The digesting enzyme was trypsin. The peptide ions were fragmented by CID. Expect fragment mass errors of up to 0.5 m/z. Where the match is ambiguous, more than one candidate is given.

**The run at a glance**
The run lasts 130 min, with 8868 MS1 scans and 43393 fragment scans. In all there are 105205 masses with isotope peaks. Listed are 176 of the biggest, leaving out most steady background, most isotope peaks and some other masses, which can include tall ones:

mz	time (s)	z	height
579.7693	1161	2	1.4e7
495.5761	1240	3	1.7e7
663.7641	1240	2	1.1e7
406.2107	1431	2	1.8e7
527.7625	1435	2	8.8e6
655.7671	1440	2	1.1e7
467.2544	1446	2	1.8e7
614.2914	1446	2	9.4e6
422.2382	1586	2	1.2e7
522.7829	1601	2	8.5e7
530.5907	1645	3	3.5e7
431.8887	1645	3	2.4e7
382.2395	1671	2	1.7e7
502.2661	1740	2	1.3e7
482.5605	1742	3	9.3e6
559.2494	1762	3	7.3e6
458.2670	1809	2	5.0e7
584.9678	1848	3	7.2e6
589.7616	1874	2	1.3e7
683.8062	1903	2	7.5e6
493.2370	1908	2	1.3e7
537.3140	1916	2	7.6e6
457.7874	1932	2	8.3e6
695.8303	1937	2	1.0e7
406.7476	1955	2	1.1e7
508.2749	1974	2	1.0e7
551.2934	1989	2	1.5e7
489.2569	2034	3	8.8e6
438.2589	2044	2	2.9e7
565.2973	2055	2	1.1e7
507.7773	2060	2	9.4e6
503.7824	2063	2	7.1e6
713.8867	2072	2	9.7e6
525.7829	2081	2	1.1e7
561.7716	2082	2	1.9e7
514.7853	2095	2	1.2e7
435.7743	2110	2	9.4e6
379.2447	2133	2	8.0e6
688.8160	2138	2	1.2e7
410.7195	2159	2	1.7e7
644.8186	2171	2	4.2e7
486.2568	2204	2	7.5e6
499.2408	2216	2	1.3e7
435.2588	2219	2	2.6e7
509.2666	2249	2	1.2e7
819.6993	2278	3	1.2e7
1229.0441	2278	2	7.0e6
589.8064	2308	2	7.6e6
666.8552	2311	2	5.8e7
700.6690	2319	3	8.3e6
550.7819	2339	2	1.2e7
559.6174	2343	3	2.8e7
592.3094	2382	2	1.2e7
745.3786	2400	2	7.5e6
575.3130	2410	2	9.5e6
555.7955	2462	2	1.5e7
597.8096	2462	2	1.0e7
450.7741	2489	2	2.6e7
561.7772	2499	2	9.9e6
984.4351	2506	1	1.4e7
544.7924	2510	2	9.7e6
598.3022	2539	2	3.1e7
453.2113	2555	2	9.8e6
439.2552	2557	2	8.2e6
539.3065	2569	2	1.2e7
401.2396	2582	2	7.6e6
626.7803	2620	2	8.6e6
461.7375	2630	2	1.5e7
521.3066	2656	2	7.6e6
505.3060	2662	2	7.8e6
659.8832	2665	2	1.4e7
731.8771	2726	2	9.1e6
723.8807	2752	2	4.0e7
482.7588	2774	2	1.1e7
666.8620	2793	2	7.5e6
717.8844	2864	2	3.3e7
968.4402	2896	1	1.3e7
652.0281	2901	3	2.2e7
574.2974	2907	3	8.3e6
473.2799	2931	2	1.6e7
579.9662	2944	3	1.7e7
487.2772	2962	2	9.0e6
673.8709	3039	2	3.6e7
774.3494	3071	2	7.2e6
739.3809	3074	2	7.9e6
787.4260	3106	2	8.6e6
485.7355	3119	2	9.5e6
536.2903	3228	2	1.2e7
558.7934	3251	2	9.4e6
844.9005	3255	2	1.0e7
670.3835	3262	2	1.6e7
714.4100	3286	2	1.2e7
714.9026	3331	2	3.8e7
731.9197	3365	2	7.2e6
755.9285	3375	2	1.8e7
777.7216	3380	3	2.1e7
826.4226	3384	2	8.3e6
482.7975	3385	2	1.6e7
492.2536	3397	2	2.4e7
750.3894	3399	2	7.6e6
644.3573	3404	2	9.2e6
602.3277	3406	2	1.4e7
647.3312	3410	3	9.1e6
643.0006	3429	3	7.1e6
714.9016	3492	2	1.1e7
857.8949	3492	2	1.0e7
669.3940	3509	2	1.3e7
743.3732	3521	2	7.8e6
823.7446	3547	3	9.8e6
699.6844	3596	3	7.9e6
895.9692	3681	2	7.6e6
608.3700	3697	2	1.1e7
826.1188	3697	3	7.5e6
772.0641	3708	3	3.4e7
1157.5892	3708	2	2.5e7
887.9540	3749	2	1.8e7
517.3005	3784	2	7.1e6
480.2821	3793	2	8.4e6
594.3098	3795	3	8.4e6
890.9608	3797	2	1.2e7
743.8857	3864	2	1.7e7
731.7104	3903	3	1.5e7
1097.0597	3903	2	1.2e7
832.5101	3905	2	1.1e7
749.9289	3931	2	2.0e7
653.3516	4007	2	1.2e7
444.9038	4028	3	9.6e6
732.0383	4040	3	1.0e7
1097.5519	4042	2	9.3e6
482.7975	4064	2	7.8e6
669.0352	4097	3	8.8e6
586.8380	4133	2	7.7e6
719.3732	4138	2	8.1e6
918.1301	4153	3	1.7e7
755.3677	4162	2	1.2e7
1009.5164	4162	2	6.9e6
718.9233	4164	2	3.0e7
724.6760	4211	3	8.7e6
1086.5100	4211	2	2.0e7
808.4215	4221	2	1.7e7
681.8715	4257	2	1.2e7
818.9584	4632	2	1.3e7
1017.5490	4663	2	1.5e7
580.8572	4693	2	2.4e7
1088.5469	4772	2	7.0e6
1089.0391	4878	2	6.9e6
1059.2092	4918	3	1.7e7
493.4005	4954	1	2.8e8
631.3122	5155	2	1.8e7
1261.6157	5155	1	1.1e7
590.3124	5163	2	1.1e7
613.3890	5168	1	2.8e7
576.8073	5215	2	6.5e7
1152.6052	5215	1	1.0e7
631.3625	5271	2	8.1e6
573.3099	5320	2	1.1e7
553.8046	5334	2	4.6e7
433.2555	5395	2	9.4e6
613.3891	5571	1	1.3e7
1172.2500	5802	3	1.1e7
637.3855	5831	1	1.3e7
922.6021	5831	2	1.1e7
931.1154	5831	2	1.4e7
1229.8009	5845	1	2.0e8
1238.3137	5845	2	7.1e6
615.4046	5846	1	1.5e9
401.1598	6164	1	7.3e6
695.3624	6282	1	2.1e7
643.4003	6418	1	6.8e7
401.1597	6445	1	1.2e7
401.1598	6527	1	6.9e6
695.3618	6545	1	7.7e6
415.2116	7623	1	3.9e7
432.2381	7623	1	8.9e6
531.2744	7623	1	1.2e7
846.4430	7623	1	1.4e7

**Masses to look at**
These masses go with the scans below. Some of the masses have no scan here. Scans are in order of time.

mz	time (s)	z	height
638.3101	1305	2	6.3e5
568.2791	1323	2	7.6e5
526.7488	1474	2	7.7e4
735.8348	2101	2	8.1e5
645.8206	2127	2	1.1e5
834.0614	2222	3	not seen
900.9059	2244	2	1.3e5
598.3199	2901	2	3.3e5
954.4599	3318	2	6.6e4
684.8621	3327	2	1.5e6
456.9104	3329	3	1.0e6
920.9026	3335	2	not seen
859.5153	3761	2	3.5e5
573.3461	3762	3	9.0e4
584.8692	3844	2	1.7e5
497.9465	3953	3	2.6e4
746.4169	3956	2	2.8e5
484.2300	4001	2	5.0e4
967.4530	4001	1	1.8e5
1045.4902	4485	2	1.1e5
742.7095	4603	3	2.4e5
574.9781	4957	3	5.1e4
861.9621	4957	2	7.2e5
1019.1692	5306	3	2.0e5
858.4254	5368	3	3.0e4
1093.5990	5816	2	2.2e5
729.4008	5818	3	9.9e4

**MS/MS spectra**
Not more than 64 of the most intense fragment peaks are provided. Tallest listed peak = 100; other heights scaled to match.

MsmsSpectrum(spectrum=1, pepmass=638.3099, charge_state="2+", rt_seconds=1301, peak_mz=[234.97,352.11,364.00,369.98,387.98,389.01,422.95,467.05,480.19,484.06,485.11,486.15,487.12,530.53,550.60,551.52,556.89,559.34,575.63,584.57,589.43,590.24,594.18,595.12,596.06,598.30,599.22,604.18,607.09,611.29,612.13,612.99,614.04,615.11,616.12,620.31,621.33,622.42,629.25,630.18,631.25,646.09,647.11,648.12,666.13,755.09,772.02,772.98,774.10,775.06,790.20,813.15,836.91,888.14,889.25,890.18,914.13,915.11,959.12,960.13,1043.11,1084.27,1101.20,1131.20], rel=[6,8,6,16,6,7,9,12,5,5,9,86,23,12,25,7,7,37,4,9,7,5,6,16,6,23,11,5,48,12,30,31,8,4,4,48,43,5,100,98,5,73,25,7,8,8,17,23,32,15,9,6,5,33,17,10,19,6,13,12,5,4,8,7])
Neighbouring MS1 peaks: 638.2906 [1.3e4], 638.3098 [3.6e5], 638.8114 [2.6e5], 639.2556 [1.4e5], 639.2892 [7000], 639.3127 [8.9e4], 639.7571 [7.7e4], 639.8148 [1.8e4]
Suggested sequence: GTGTANQC(+57.02)PTIR 99%
Fragment assignments:
y3: 389.01
y4: 486.15
y5: 646.09
y6: 774.10
y7: 888.14
y8: 959.12
y8 2+: 480.19
y9 2+: 530.53
y10 2+: 559.34
b5: 387.98
b8: 790.20
b11: 1101.20
b5-H2O: 369.98
b6-H2O: 484.06
b6-NH3: 485.11
b7-H2O: 612.13
b7-NH3: 612.99
b8-H2O: 772.02
b8-NH3: 772.98
b11-NH3: 1084.27
precursor-H2O 2+: 629.25
y4 13C: 487.12
b7-NH3 13C: 614.04
y5 13C: 647.11
y6 13C: 775.06
y7 13C: 889.25

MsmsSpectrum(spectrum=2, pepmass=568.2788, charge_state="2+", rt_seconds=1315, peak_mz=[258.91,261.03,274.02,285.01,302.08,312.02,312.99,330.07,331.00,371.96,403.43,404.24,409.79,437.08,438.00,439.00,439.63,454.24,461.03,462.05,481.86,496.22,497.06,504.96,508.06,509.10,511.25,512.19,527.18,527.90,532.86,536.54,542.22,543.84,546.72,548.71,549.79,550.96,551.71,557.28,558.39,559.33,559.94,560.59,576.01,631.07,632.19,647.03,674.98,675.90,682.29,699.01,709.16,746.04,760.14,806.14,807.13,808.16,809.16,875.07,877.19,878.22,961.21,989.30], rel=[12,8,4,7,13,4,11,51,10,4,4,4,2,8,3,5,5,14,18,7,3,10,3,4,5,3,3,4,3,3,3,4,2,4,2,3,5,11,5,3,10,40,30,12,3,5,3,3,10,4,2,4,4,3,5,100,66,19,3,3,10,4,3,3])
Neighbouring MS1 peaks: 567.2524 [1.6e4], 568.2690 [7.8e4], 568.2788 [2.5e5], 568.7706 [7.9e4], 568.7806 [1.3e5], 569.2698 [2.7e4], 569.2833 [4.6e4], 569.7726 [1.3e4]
Suggested sequence: SGNAPSNAYVR 99%
Fragment assignments:
y2: 274.02
y3: 437.08
y4: 508.06
y6: 709.16
y7: 806.14
y8: 877.19
b3: 258.91
b4: 330.07
b8: 699.01
b10: 961.21
b4-H2O: 312.02
b4-NH3: 312.99
a4: 302.08
y9 2+ or b6-H2O: 496.22
precursor-H2O 2+: 559.33
precursor-NH3 2+: 559.94
y3 13C: 438.00
y7 13C: 807.13
y8 13C: 878.22

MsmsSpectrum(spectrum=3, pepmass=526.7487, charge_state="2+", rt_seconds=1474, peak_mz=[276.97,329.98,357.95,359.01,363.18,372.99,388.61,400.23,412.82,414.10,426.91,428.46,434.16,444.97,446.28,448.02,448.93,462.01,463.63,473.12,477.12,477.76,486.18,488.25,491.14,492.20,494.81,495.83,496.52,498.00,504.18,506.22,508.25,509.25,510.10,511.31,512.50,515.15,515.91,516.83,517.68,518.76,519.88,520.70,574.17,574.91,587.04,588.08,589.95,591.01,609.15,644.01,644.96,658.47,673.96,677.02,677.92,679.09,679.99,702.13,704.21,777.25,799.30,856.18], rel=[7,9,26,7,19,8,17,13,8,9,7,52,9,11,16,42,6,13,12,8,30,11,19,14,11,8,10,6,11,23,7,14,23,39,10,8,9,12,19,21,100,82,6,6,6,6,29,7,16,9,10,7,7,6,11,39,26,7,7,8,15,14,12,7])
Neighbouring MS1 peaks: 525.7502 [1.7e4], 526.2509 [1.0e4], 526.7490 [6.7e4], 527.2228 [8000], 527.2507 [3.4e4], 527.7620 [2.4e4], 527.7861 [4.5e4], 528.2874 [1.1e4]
Suggested sequence: EFVSAAGDEK 95%
Fragment assignments:
y4: 448.02
y6: 589.95
y7: 677.02
y8 2+: 388.61
y9 2+: 462.01
b2: 276.97
b8: 777.25
y3-H2O: 372.99
b3-H2O: 357.95
b4-H2O: 444.97
b5-H2O: 515.91
b6-H2O: 587.04
b7-H2O: 644.01
precursor-H2O 2+: 517.68
b3-H2O 13C: 359.01
y4 13C: 448.93
b6-H2O 13C: 588.08

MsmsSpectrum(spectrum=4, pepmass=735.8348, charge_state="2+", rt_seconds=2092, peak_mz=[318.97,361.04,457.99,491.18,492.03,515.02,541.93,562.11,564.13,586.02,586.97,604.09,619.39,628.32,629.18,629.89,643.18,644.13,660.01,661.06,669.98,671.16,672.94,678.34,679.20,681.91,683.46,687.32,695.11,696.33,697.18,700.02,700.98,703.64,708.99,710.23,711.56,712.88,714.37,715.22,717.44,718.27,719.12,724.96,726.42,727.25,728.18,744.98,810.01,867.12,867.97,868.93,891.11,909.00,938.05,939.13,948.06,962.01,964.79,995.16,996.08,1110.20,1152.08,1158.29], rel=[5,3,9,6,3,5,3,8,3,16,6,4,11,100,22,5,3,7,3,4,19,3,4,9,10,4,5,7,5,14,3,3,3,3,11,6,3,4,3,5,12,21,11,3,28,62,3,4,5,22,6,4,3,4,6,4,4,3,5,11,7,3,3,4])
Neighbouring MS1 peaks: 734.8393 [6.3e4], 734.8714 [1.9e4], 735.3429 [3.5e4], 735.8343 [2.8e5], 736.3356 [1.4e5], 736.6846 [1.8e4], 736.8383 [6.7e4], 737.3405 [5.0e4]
Suggested sequence: GGTPYGAGTFAGDGSR 99%
Fragment assignments:
y3: 318.97
y6: 562.11
y7: 708.99
y8: 810.01
y9: 867.12
y10: 938.05
y11: 995.16
y12: 1158.29
y13 2+: 628.32
y14 2+: 679.20
b7: 604.09
b8: 661.06
b5-H2O: 457.99
b6-H2O: 515.02
b7-H2O: 586.02
b8-H2O: 643.18
b10-H2O: 891.11
precursor-H2O 2+: 726.42
b7-H2O 13C: 586.97
y9 13C: 867.97
y10 13C: 939.13
y11 13C: 996.08

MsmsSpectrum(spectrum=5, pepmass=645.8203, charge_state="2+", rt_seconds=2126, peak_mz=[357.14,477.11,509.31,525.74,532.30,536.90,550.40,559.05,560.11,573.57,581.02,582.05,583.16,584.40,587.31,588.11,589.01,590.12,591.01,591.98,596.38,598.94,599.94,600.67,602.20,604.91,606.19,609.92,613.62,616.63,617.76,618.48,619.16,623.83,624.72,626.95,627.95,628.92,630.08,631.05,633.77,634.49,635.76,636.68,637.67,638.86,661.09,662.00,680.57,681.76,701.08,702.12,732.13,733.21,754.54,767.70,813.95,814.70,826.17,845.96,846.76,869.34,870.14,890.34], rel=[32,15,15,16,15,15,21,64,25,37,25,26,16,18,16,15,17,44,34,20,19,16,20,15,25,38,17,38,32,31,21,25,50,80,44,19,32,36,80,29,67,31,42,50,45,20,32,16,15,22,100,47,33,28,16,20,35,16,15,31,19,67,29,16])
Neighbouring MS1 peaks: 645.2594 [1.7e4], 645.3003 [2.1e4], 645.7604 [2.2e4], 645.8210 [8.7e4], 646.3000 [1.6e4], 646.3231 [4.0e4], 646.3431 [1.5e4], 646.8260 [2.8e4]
Suggested sequence: FEEAIAAPASER 90%
Fragment assignments:
y5: 559.05
y6: 630.08
y7: 701.08
b4: 477.11
b5: 590.12
b6: 661.09
b7: 732.13
precursor-H2O 2+: 636.68
y5 13C: 560.11
y6 13C: 631.05
b6 13C: 662.00
y7 13C: 702.12

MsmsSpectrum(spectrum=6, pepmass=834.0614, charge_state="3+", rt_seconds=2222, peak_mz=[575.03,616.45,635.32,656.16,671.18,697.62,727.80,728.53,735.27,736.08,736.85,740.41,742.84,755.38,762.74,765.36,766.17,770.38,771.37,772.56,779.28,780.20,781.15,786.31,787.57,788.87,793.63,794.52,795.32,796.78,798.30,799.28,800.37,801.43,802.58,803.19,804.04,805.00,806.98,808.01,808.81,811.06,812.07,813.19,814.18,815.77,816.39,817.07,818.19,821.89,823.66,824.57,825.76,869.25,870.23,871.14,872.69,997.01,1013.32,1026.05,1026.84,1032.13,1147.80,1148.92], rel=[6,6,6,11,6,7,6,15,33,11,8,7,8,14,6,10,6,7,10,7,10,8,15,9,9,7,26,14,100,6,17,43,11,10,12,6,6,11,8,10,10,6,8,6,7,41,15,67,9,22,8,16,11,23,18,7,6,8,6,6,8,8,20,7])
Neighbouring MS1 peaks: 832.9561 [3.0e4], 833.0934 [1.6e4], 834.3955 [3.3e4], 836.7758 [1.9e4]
Suggested sequence: KGEKPEGEEVADAEPVDATVNGATS 60%
Fragment assignments:
b12 2+: 635.32
b14 2+: 735.27
b20 2+: 1026.84
b23 2+: 1147.80
b24 3+: 799.28
b16-H2O 2+: 824.57

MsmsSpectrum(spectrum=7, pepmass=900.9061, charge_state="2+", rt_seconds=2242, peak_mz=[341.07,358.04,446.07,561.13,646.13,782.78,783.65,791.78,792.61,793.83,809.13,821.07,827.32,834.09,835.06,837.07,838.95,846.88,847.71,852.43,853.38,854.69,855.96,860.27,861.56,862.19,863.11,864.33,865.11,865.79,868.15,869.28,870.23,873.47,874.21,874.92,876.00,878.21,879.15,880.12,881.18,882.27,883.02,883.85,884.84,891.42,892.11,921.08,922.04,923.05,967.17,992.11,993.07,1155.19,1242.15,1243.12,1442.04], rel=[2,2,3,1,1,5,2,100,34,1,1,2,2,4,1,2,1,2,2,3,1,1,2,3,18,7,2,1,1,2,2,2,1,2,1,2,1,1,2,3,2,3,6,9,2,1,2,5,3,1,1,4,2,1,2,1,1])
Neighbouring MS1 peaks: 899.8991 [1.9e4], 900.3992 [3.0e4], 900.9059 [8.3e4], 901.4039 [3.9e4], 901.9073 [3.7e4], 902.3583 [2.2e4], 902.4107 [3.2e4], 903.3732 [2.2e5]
Suggested sequence: FAPGGESYASGSEDGTIR 99%
Fragment assignments:
y4: 446.07
y8: 834.09
y9: 921.08
y10: 992.11
y12: 1242.15
y16 2+: 791.78
b9: 880.12
y16-H2O 2+: 782.78
b9-H2O: 862.19
y8 13C: 835.06
b9-H2O 13C: 863.11
y9 13C: 922.04
y10 13C: 993.07
y12 13C: 1243.12

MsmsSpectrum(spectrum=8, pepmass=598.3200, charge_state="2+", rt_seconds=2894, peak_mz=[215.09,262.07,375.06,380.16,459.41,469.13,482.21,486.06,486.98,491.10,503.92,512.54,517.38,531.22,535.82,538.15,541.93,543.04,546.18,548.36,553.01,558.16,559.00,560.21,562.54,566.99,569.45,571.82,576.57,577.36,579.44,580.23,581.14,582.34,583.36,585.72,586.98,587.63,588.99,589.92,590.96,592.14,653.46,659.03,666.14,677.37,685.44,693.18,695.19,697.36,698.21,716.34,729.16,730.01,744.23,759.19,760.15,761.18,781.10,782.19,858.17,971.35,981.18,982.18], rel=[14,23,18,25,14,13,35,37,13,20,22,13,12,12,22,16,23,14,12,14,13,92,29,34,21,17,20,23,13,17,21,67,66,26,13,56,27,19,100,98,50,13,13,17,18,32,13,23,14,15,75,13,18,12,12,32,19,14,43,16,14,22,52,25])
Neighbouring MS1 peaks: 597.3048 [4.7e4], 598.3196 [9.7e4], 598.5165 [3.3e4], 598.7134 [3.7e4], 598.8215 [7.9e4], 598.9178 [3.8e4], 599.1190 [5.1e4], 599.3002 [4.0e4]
Suggested sequence: LTSLDQYISR 75%
Fragment assignments:
y2: 262.07
y3: 375.06
y4: 538.15
y5: 666.14
y6: 781.10
y8: 981.18
y8 2+: 491.10
b2: 215.09
precursor-H2O 2+: 588.99
y6 13C: 782.19
y8 13C: 982.18

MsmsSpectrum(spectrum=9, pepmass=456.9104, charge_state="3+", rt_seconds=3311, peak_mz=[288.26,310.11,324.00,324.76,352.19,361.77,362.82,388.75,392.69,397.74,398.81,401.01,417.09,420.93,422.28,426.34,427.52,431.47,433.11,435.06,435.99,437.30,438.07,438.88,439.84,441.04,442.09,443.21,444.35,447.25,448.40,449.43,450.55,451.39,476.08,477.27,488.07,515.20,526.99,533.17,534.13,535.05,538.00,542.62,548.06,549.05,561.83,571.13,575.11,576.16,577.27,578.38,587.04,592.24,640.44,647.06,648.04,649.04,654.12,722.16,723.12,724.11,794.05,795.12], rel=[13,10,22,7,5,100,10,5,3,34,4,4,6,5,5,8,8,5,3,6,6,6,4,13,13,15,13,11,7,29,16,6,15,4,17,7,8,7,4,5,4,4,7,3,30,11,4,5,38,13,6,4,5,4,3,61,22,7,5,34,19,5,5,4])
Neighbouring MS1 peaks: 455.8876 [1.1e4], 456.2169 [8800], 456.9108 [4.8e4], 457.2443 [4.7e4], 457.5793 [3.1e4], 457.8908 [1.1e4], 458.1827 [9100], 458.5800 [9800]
Suggested sequence: RFEDVFVDTLK 98%
Fragment assignments:
y4: 476.08
y5: 575.11
y5 2+: 288.26
y6: 722.16
y6 2+: 361.77
y9 2+: 533.17
b3: 433.11
b4: 548.06
b5: 647.06
b5 2+: 324.00
b6 2+: 397.74
b7 2+: 447.25
y4 13C: 477.27
b4 13C: 549.05
y5 13C: 576.16
b5 13C: 648.04
y6 13C: 723.12

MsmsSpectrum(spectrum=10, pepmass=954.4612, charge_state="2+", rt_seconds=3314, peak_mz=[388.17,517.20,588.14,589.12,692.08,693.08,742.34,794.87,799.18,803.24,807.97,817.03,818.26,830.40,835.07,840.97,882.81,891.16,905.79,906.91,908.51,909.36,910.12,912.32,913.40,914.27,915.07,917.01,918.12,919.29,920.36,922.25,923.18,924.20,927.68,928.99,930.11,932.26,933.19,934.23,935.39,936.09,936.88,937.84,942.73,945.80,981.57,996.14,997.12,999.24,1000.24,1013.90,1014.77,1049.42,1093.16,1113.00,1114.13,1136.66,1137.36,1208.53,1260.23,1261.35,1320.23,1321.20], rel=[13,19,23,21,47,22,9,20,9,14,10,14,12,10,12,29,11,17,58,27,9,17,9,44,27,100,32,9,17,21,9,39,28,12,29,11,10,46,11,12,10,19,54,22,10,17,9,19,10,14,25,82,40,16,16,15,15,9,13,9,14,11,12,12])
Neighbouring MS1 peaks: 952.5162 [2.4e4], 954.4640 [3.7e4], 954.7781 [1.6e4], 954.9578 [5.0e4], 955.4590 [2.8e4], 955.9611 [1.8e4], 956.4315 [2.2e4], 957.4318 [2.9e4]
Suggested sequence: none found

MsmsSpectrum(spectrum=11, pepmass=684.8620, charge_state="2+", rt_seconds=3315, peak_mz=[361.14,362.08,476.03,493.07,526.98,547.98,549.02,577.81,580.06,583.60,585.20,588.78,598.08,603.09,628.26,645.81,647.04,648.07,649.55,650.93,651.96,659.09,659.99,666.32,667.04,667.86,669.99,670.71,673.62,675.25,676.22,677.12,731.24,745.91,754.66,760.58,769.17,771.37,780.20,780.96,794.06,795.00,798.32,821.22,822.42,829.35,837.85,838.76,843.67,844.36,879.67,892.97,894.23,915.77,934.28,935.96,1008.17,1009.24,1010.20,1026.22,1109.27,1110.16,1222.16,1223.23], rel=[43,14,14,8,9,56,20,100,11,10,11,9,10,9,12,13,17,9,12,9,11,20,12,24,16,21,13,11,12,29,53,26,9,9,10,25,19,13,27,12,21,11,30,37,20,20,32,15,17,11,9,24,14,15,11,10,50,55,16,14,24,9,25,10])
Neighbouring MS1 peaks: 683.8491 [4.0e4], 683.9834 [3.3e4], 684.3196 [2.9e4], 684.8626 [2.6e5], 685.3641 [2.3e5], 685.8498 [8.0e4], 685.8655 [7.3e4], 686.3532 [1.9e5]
The same neutral mass as scan 9, in a different charge state and at about the same time. Recurring here: scan 9's b4, b5 and y4.
Suggested sequence: RFEDVFVDTLK 98%
Fragment assignments:
y3: 361.14
y4: 476.03
y7: 821.22
b4: 547.98
b5: 647.04
b6: 794.06
b8: 1008.17
b9: 1109.27
b10: 1222.16
y3 13C: 362.08
b4 13C: 549.02
b5 13C: 648.07
b6 13C: 795.00
b9 13C: 1110.16
b10 13C: 1223.23

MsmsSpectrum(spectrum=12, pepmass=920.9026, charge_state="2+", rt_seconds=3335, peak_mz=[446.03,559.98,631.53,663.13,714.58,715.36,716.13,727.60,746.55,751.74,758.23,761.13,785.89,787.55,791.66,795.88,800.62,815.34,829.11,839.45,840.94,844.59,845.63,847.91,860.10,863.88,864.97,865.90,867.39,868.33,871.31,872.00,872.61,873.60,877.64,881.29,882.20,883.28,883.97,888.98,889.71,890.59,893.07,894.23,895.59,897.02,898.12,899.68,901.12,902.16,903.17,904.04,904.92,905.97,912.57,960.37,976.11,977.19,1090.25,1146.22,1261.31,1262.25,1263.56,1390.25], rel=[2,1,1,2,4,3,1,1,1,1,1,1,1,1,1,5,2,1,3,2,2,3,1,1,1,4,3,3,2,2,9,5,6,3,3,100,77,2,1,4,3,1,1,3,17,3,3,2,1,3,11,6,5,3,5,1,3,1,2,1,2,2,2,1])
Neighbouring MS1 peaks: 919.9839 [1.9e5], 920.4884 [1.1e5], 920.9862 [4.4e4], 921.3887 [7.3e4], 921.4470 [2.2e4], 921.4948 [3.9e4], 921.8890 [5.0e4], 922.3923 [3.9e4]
Suggested sequence: not identified

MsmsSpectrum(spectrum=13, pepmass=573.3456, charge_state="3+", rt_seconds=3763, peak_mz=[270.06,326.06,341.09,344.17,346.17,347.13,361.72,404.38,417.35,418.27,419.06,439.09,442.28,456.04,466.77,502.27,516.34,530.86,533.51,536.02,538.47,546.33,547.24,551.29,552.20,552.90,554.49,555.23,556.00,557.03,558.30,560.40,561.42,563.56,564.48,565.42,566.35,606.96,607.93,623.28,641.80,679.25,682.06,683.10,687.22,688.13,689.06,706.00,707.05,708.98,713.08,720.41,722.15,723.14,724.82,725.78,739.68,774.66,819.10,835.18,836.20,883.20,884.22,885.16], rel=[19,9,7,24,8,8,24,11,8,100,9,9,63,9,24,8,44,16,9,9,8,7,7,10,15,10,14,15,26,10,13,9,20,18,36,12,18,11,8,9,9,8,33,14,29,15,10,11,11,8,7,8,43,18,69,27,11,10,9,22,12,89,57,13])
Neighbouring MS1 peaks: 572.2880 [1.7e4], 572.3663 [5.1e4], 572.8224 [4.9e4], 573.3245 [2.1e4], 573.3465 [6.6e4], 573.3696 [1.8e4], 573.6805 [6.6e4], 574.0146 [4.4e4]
Suggested sequence: VAVPAGQVLPVPSGVSLK 90%
Fragment assignments:
y7: 687.22
y7 2+: 344.17
y9: 883.20
y9 2+: 442.28
y15 2+: 724.82
b3: 270.06
b7: 623.28
b8: 722.15
b9: 835.18
b9 2+: 418.27
b10 2+: 466.77
b11 2+: 516.34
b12 2+: 564.48
y7 13C: 688.13
b8 13C: 723.14
b9 13C: 836.20
y9 13C: 884.22

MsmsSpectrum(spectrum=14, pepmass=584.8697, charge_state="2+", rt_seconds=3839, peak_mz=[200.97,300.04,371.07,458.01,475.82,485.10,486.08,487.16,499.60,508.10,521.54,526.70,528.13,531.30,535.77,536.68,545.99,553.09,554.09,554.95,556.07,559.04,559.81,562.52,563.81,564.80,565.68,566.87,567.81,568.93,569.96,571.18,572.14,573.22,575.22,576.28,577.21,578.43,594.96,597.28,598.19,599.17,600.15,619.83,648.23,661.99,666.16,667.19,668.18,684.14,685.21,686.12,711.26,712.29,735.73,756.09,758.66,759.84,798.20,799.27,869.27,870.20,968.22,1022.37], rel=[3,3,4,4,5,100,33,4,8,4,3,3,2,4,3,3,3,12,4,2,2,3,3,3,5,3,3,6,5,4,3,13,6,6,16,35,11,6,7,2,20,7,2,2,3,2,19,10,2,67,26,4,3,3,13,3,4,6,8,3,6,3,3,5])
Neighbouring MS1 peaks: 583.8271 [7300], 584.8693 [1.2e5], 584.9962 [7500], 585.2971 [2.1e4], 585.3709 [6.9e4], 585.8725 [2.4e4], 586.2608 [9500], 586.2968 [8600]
Suggested sequence: SLVASLLPLQK 99%
Fragment assignments:
y4: 485.10
y5: 598.19
y6: 711.26
y7: 798.20
y8: 869.27
b2: 200.97
b3: 300.04
b5: 458.01
b6: 571.18
b7: 684.14
b10: 1022.37
b6-H2O: 553.09
b7-H2O: 666.16
y4 13C: 486.08
b6-H2O 13C: 554.09
b6 13C: 572.14
y5 13C: 599.17
b7-H2O 13C: 667.19
b7 13C: 685.21
y7 13C: 799.27
y8 13C: 870.20

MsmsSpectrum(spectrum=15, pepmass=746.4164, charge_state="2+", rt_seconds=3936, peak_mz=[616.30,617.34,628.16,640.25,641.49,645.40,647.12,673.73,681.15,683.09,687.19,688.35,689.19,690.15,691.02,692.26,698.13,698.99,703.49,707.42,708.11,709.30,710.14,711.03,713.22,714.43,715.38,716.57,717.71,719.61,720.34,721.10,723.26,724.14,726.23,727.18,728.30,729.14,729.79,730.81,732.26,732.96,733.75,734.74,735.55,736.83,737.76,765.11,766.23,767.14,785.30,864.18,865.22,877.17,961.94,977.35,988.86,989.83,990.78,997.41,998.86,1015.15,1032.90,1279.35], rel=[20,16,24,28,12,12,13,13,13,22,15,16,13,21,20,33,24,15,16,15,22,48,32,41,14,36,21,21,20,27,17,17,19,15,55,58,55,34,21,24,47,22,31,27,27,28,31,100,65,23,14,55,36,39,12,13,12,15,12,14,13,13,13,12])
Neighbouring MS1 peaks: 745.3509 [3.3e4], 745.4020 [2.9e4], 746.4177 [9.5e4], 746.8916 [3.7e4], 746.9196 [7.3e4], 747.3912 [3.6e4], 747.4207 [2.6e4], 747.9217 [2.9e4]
Suggested sequence: VLSTNLVGPFLGM(+15.99)K 90%
Fragment assignments:
y6: 708.11
y7: 765.11
y8: 864.18
y9: 977.35
y12: 1279.35
y12 2+: 640.25
b6: 628.16
b7: 727.18
y6-H2O: 690.15
y8 13C: 865.22

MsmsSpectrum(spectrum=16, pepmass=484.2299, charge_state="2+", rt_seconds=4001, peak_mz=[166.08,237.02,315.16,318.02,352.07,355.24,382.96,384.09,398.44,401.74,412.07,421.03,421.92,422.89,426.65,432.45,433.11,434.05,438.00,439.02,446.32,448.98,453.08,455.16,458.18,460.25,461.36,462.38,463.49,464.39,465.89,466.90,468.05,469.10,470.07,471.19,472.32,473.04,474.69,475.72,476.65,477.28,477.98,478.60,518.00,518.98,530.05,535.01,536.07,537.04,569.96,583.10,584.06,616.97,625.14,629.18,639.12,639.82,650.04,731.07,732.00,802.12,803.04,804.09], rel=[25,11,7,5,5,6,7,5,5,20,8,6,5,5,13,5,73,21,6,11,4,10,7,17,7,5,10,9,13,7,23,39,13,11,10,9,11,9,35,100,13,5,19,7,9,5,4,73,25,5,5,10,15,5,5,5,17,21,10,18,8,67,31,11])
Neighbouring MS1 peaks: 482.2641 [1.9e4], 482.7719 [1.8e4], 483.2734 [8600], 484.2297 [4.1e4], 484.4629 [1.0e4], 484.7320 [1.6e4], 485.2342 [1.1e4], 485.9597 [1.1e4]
Suggested sequence: FGIDPSNAF 98%
Fragment assignments:
y1: 166.08
y2: 237.02
y4: 438.00
y5: 535.01
y6: 650.04
b3: 318.02
b4: 433.11
b5: 530.05
b6: 616.97
b7: 731.07
b8: 802.12
y4-NH3: 421.03
y5-NH3: 518.00
b4 13C: 434.05
y5 13C: 536.07
b7 13C: 732.00
b8 13C: 803.04

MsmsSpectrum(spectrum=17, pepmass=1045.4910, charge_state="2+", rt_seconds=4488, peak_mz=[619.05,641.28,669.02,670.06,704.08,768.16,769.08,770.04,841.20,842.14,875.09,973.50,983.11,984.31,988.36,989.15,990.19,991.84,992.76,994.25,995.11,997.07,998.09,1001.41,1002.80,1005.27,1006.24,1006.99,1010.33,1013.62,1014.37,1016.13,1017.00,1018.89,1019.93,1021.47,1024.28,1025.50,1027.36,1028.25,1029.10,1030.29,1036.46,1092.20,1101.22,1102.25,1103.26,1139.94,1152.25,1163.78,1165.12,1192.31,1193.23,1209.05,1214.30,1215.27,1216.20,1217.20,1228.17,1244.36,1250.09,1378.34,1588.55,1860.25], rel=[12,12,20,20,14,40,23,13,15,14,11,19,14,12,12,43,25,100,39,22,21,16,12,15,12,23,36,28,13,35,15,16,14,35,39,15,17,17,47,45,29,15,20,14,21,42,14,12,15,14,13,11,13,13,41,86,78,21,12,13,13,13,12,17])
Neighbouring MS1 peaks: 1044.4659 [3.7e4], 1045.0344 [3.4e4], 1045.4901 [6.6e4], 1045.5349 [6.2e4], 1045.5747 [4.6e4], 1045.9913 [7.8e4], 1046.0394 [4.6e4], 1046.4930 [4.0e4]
Suggested sequence: no reliable match

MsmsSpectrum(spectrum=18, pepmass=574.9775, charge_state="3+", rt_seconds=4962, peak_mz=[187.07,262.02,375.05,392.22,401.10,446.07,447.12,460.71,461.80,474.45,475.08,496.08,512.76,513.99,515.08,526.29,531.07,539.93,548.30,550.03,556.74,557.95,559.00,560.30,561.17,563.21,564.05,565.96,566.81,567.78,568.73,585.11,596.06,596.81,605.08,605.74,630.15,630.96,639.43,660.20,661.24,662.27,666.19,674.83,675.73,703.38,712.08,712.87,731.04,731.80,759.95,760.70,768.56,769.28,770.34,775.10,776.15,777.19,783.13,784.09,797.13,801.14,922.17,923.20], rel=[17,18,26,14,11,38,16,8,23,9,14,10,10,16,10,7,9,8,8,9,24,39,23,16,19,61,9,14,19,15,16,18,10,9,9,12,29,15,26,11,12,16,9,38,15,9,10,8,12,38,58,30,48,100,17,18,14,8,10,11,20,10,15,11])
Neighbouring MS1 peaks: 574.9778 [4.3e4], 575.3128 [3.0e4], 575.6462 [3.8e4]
Suggested sequence: SVLTIASEFDTLALDK 99%
Fragment assignments:
y2: 262.02
y3: 375.05
y4: 446.07
y6: 660.20
y7: 775.10
y8: 922.17
y8 2+: 461.80
y9 2+: 526.29
y11 2+: 605.08
y14 2+: 769.28
b2: 187.07
b6: 585.11
b8: 801.14
b12 2+: 639.43
b13 2+: 674.83
b14 2+: 731.80
y14-H2O 2+: 759.95
b5-H2O: 496.08
b4 or b8 2+: 401.10
y4 13C: 447.12

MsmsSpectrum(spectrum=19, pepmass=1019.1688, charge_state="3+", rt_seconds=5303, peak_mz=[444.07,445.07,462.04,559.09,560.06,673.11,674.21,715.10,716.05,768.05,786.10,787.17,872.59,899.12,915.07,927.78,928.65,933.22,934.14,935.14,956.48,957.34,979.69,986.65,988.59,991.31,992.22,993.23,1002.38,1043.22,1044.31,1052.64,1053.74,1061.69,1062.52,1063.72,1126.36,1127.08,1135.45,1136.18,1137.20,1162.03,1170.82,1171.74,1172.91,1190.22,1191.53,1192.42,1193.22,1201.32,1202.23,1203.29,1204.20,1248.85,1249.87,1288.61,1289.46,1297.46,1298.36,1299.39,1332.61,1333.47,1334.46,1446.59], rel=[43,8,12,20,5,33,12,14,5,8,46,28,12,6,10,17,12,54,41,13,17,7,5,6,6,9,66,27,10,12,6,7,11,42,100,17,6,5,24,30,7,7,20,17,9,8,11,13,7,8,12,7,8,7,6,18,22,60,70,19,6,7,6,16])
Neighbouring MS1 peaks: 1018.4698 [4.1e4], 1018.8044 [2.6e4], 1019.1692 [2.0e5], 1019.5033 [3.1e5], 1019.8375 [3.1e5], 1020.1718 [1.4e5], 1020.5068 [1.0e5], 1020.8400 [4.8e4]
Suggested sequence: TAFAAPGVAFPGNPFDFSAM(+15.99)SGLLNDPSIK 90%
Fragment assignments:
y4: 444.07
y6: 673.11
y10: 1043.22
y17 2+: 927.78
y20 2+: 1061.69
y22 2+: 1170.82
y25 2+: 1297.46
y26 2+: 1333.47
b5: 462.04
b8: 715.10
b13: 1201.32
b14: 1298.36
b24 2+: 1192.42
y25-H2O 2+: 1288.61
y5 or b6: 559.09
b9 or y7: 786.10
b10 or b19 2+: 933.22
y21 2+ or b23 2+: 1135.45
y4 13C: 445.07
y6 13C: 674.21
b8 13C: 716.05
y10 13C: 1044.31
b14 13C: 1299.39

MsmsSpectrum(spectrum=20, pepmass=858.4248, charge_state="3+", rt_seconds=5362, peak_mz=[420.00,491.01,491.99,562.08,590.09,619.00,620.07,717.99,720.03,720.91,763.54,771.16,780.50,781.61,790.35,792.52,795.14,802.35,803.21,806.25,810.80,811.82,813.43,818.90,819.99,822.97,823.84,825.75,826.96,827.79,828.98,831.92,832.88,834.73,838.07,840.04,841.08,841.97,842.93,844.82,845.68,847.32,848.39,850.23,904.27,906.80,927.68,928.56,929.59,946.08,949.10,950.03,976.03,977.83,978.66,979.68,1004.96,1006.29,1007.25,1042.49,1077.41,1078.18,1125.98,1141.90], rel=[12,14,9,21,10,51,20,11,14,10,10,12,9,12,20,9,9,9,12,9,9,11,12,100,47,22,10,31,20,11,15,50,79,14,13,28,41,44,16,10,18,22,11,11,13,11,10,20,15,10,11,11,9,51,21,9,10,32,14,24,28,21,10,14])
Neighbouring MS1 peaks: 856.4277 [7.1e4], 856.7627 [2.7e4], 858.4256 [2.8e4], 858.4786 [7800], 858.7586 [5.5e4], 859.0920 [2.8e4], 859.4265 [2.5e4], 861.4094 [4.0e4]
Suggested sequence: FLGEVFANAPFFVSAEEVGAAESGK 90%
Fragment assignments:
y4: 420.00
y5: 491.01
y6: 562.08
y7: 619.00
y9: 847.32
b17 2+: 928.56
b18 2+: 977.83
b19 2+: 1006.29
b21 2+: 1077.41
b22 2+: 1141.90
y7 13C: 620.07

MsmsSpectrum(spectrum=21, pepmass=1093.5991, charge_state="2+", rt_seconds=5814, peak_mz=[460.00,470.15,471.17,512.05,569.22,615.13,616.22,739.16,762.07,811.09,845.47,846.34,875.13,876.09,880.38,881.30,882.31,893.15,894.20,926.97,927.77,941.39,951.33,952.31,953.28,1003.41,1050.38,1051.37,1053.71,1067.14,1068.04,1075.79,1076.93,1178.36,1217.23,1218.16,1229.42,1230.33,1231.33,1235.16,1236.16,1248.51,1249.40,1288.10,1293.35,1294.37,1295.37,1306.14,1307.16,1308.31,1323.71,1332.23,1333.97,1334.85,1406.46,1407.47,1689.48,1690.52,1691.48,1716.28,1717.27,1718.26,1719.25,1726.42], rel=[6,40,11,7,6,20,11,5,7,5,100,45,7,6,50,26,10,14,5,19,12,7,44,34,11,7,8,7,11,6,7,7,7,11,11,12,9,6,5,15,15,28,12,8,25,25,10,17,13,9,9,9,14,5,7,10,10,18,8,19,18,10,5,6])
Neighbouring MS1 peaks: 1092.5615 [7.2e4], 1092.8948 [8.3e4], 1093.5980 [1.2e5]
Suggested sequence: EGFYPWIDQVAPTLVPLLK 99%
Fragment assignments:
y4: 470.15
y5: 569.22
y8: 880.38
y9: 951.33
y10: 1050.38
y11: 1178.36
y12: 1293.35
y13: 1406.46
y15 2+: 845.47
y16 2+: 926.97
b7: 893.15
b10: 1235.16
b11: 1306.14
b6-H2O: 762.07
b7-H2O: 875.13
b10-H2O: 1217.23
b10-NH3: 1218.16
y4 13C: 471.17
y8 13C: 881.30
b7 13C: 894.20
y9 13C: 952.31
b11 13C: 1307.16

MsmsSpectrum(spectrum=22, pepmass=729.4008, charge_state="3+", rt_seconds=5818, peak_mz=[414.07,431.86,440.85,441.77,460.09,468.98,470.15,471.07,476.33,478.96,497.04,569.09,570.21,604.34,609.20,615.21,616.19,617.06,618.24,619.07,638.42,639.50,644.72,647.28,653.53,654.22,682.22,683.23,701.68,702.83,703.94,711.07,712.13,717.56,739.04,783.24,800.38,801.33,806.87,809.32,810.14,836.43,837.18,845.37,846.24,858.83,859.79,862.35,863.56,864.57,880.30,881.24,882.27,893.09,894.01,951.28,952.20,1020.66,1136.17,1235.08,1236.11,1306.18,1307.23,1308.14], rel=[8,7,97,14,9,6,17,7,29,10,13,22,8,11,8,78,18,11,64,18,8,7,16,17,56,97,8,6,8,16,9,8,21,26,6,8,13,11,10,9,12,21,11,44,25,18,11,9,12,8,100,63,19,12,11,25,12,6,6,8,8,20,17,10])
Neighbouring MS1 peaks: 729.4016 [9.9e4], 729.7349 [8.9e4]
Same neutral mass as scan 21, in a different charge state and at about the same time. Recurring here: scan 21's b7, b10, b11, y4, y5, y8, y9 and y15 2+.
Suggested sequence: EGFYPWIDQVAPTLVPLLK 99%
Fragment assignments:
y4: 470.15
y5: 569.09
y6: 682.22
y7: 783.24
y8: 880.30
y8 2+: 440.85
y9: 951.28
y9 2+: 476.33
y12 2+: 647.28
y15 2+: 845.37
b4: 497.04
b7: 893.09
b9: 1136.17
b10: 1235.08
b10 2+: 618.24
b11: 1306.18
b11 2+: 654.22
b14 2+: 809.32
b15 2+: 858.83
y8-H2O: 862.35
b4-H2O: 478.96
b10-H2O 2+: 609.20
b11-H2O 2+: 644.72
b14-H2O 2+: 800.38
a4: 468.98
y4 13C: 471.07
y5 13C: 570.21
y8 13C: 881.24
y9 13C: 952.20
b11 13C: 1307.23

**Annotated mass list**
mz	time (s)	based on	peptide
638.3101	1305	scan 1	GTGTANQC(+57.02)PTIR
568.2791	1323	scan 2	SGNAPSNAYVR
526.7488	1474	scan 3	EFVSAAGDEK
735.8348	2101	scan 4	GGTPYGAGTFAGDGSR
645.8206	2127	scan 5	FEEAIAAPASER
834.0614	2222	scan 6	KGEKPEGEEVADAEPVDATVNGATS (uncertain)
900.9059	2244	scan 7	FAPGGESYASGSEDGTIR
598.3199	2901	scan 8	LTSLDQYISR (uncertain)
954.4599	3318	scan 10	unassigned
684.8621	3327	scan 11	RFEDVFVDTLK
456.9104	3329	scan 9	RFEDVFVDTLK
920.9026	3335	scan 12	unassigned
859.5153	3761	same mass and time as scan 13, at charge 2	VAVPAGQVLPVPSGVSLK
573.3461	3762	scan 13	VAVPAGQVLPVPSGVSLK
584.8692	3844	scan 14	SLVASLLPLQK
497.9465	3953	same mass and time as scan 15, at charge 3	VLSTNLVGPFLGM(+15.99)K
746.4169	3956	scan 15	VLSTNLVGPFLGM(+15.99)K
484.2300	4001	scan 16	FGIDPSNAF
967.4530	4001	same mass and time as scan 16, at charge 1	FGIDPSNAF
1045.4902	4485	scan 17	unassigned
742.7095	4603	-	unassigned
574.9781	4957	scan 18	SVLTIASEFDTLALDK
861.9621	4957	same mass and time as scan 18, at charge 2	SVLTIASEFDTLALDK
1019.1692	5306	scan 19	TAFAAPGVAFPGNPFDFSAM(+15.99)SGLLNDPSIK
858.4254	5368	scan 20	FLGEVFANAPFFVSAEEVGAAESGK
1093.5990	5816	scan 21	EGFYPWIDQVAPTLVPLLK
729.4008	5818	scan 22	EGFYPWIDQVAPTLVPLLK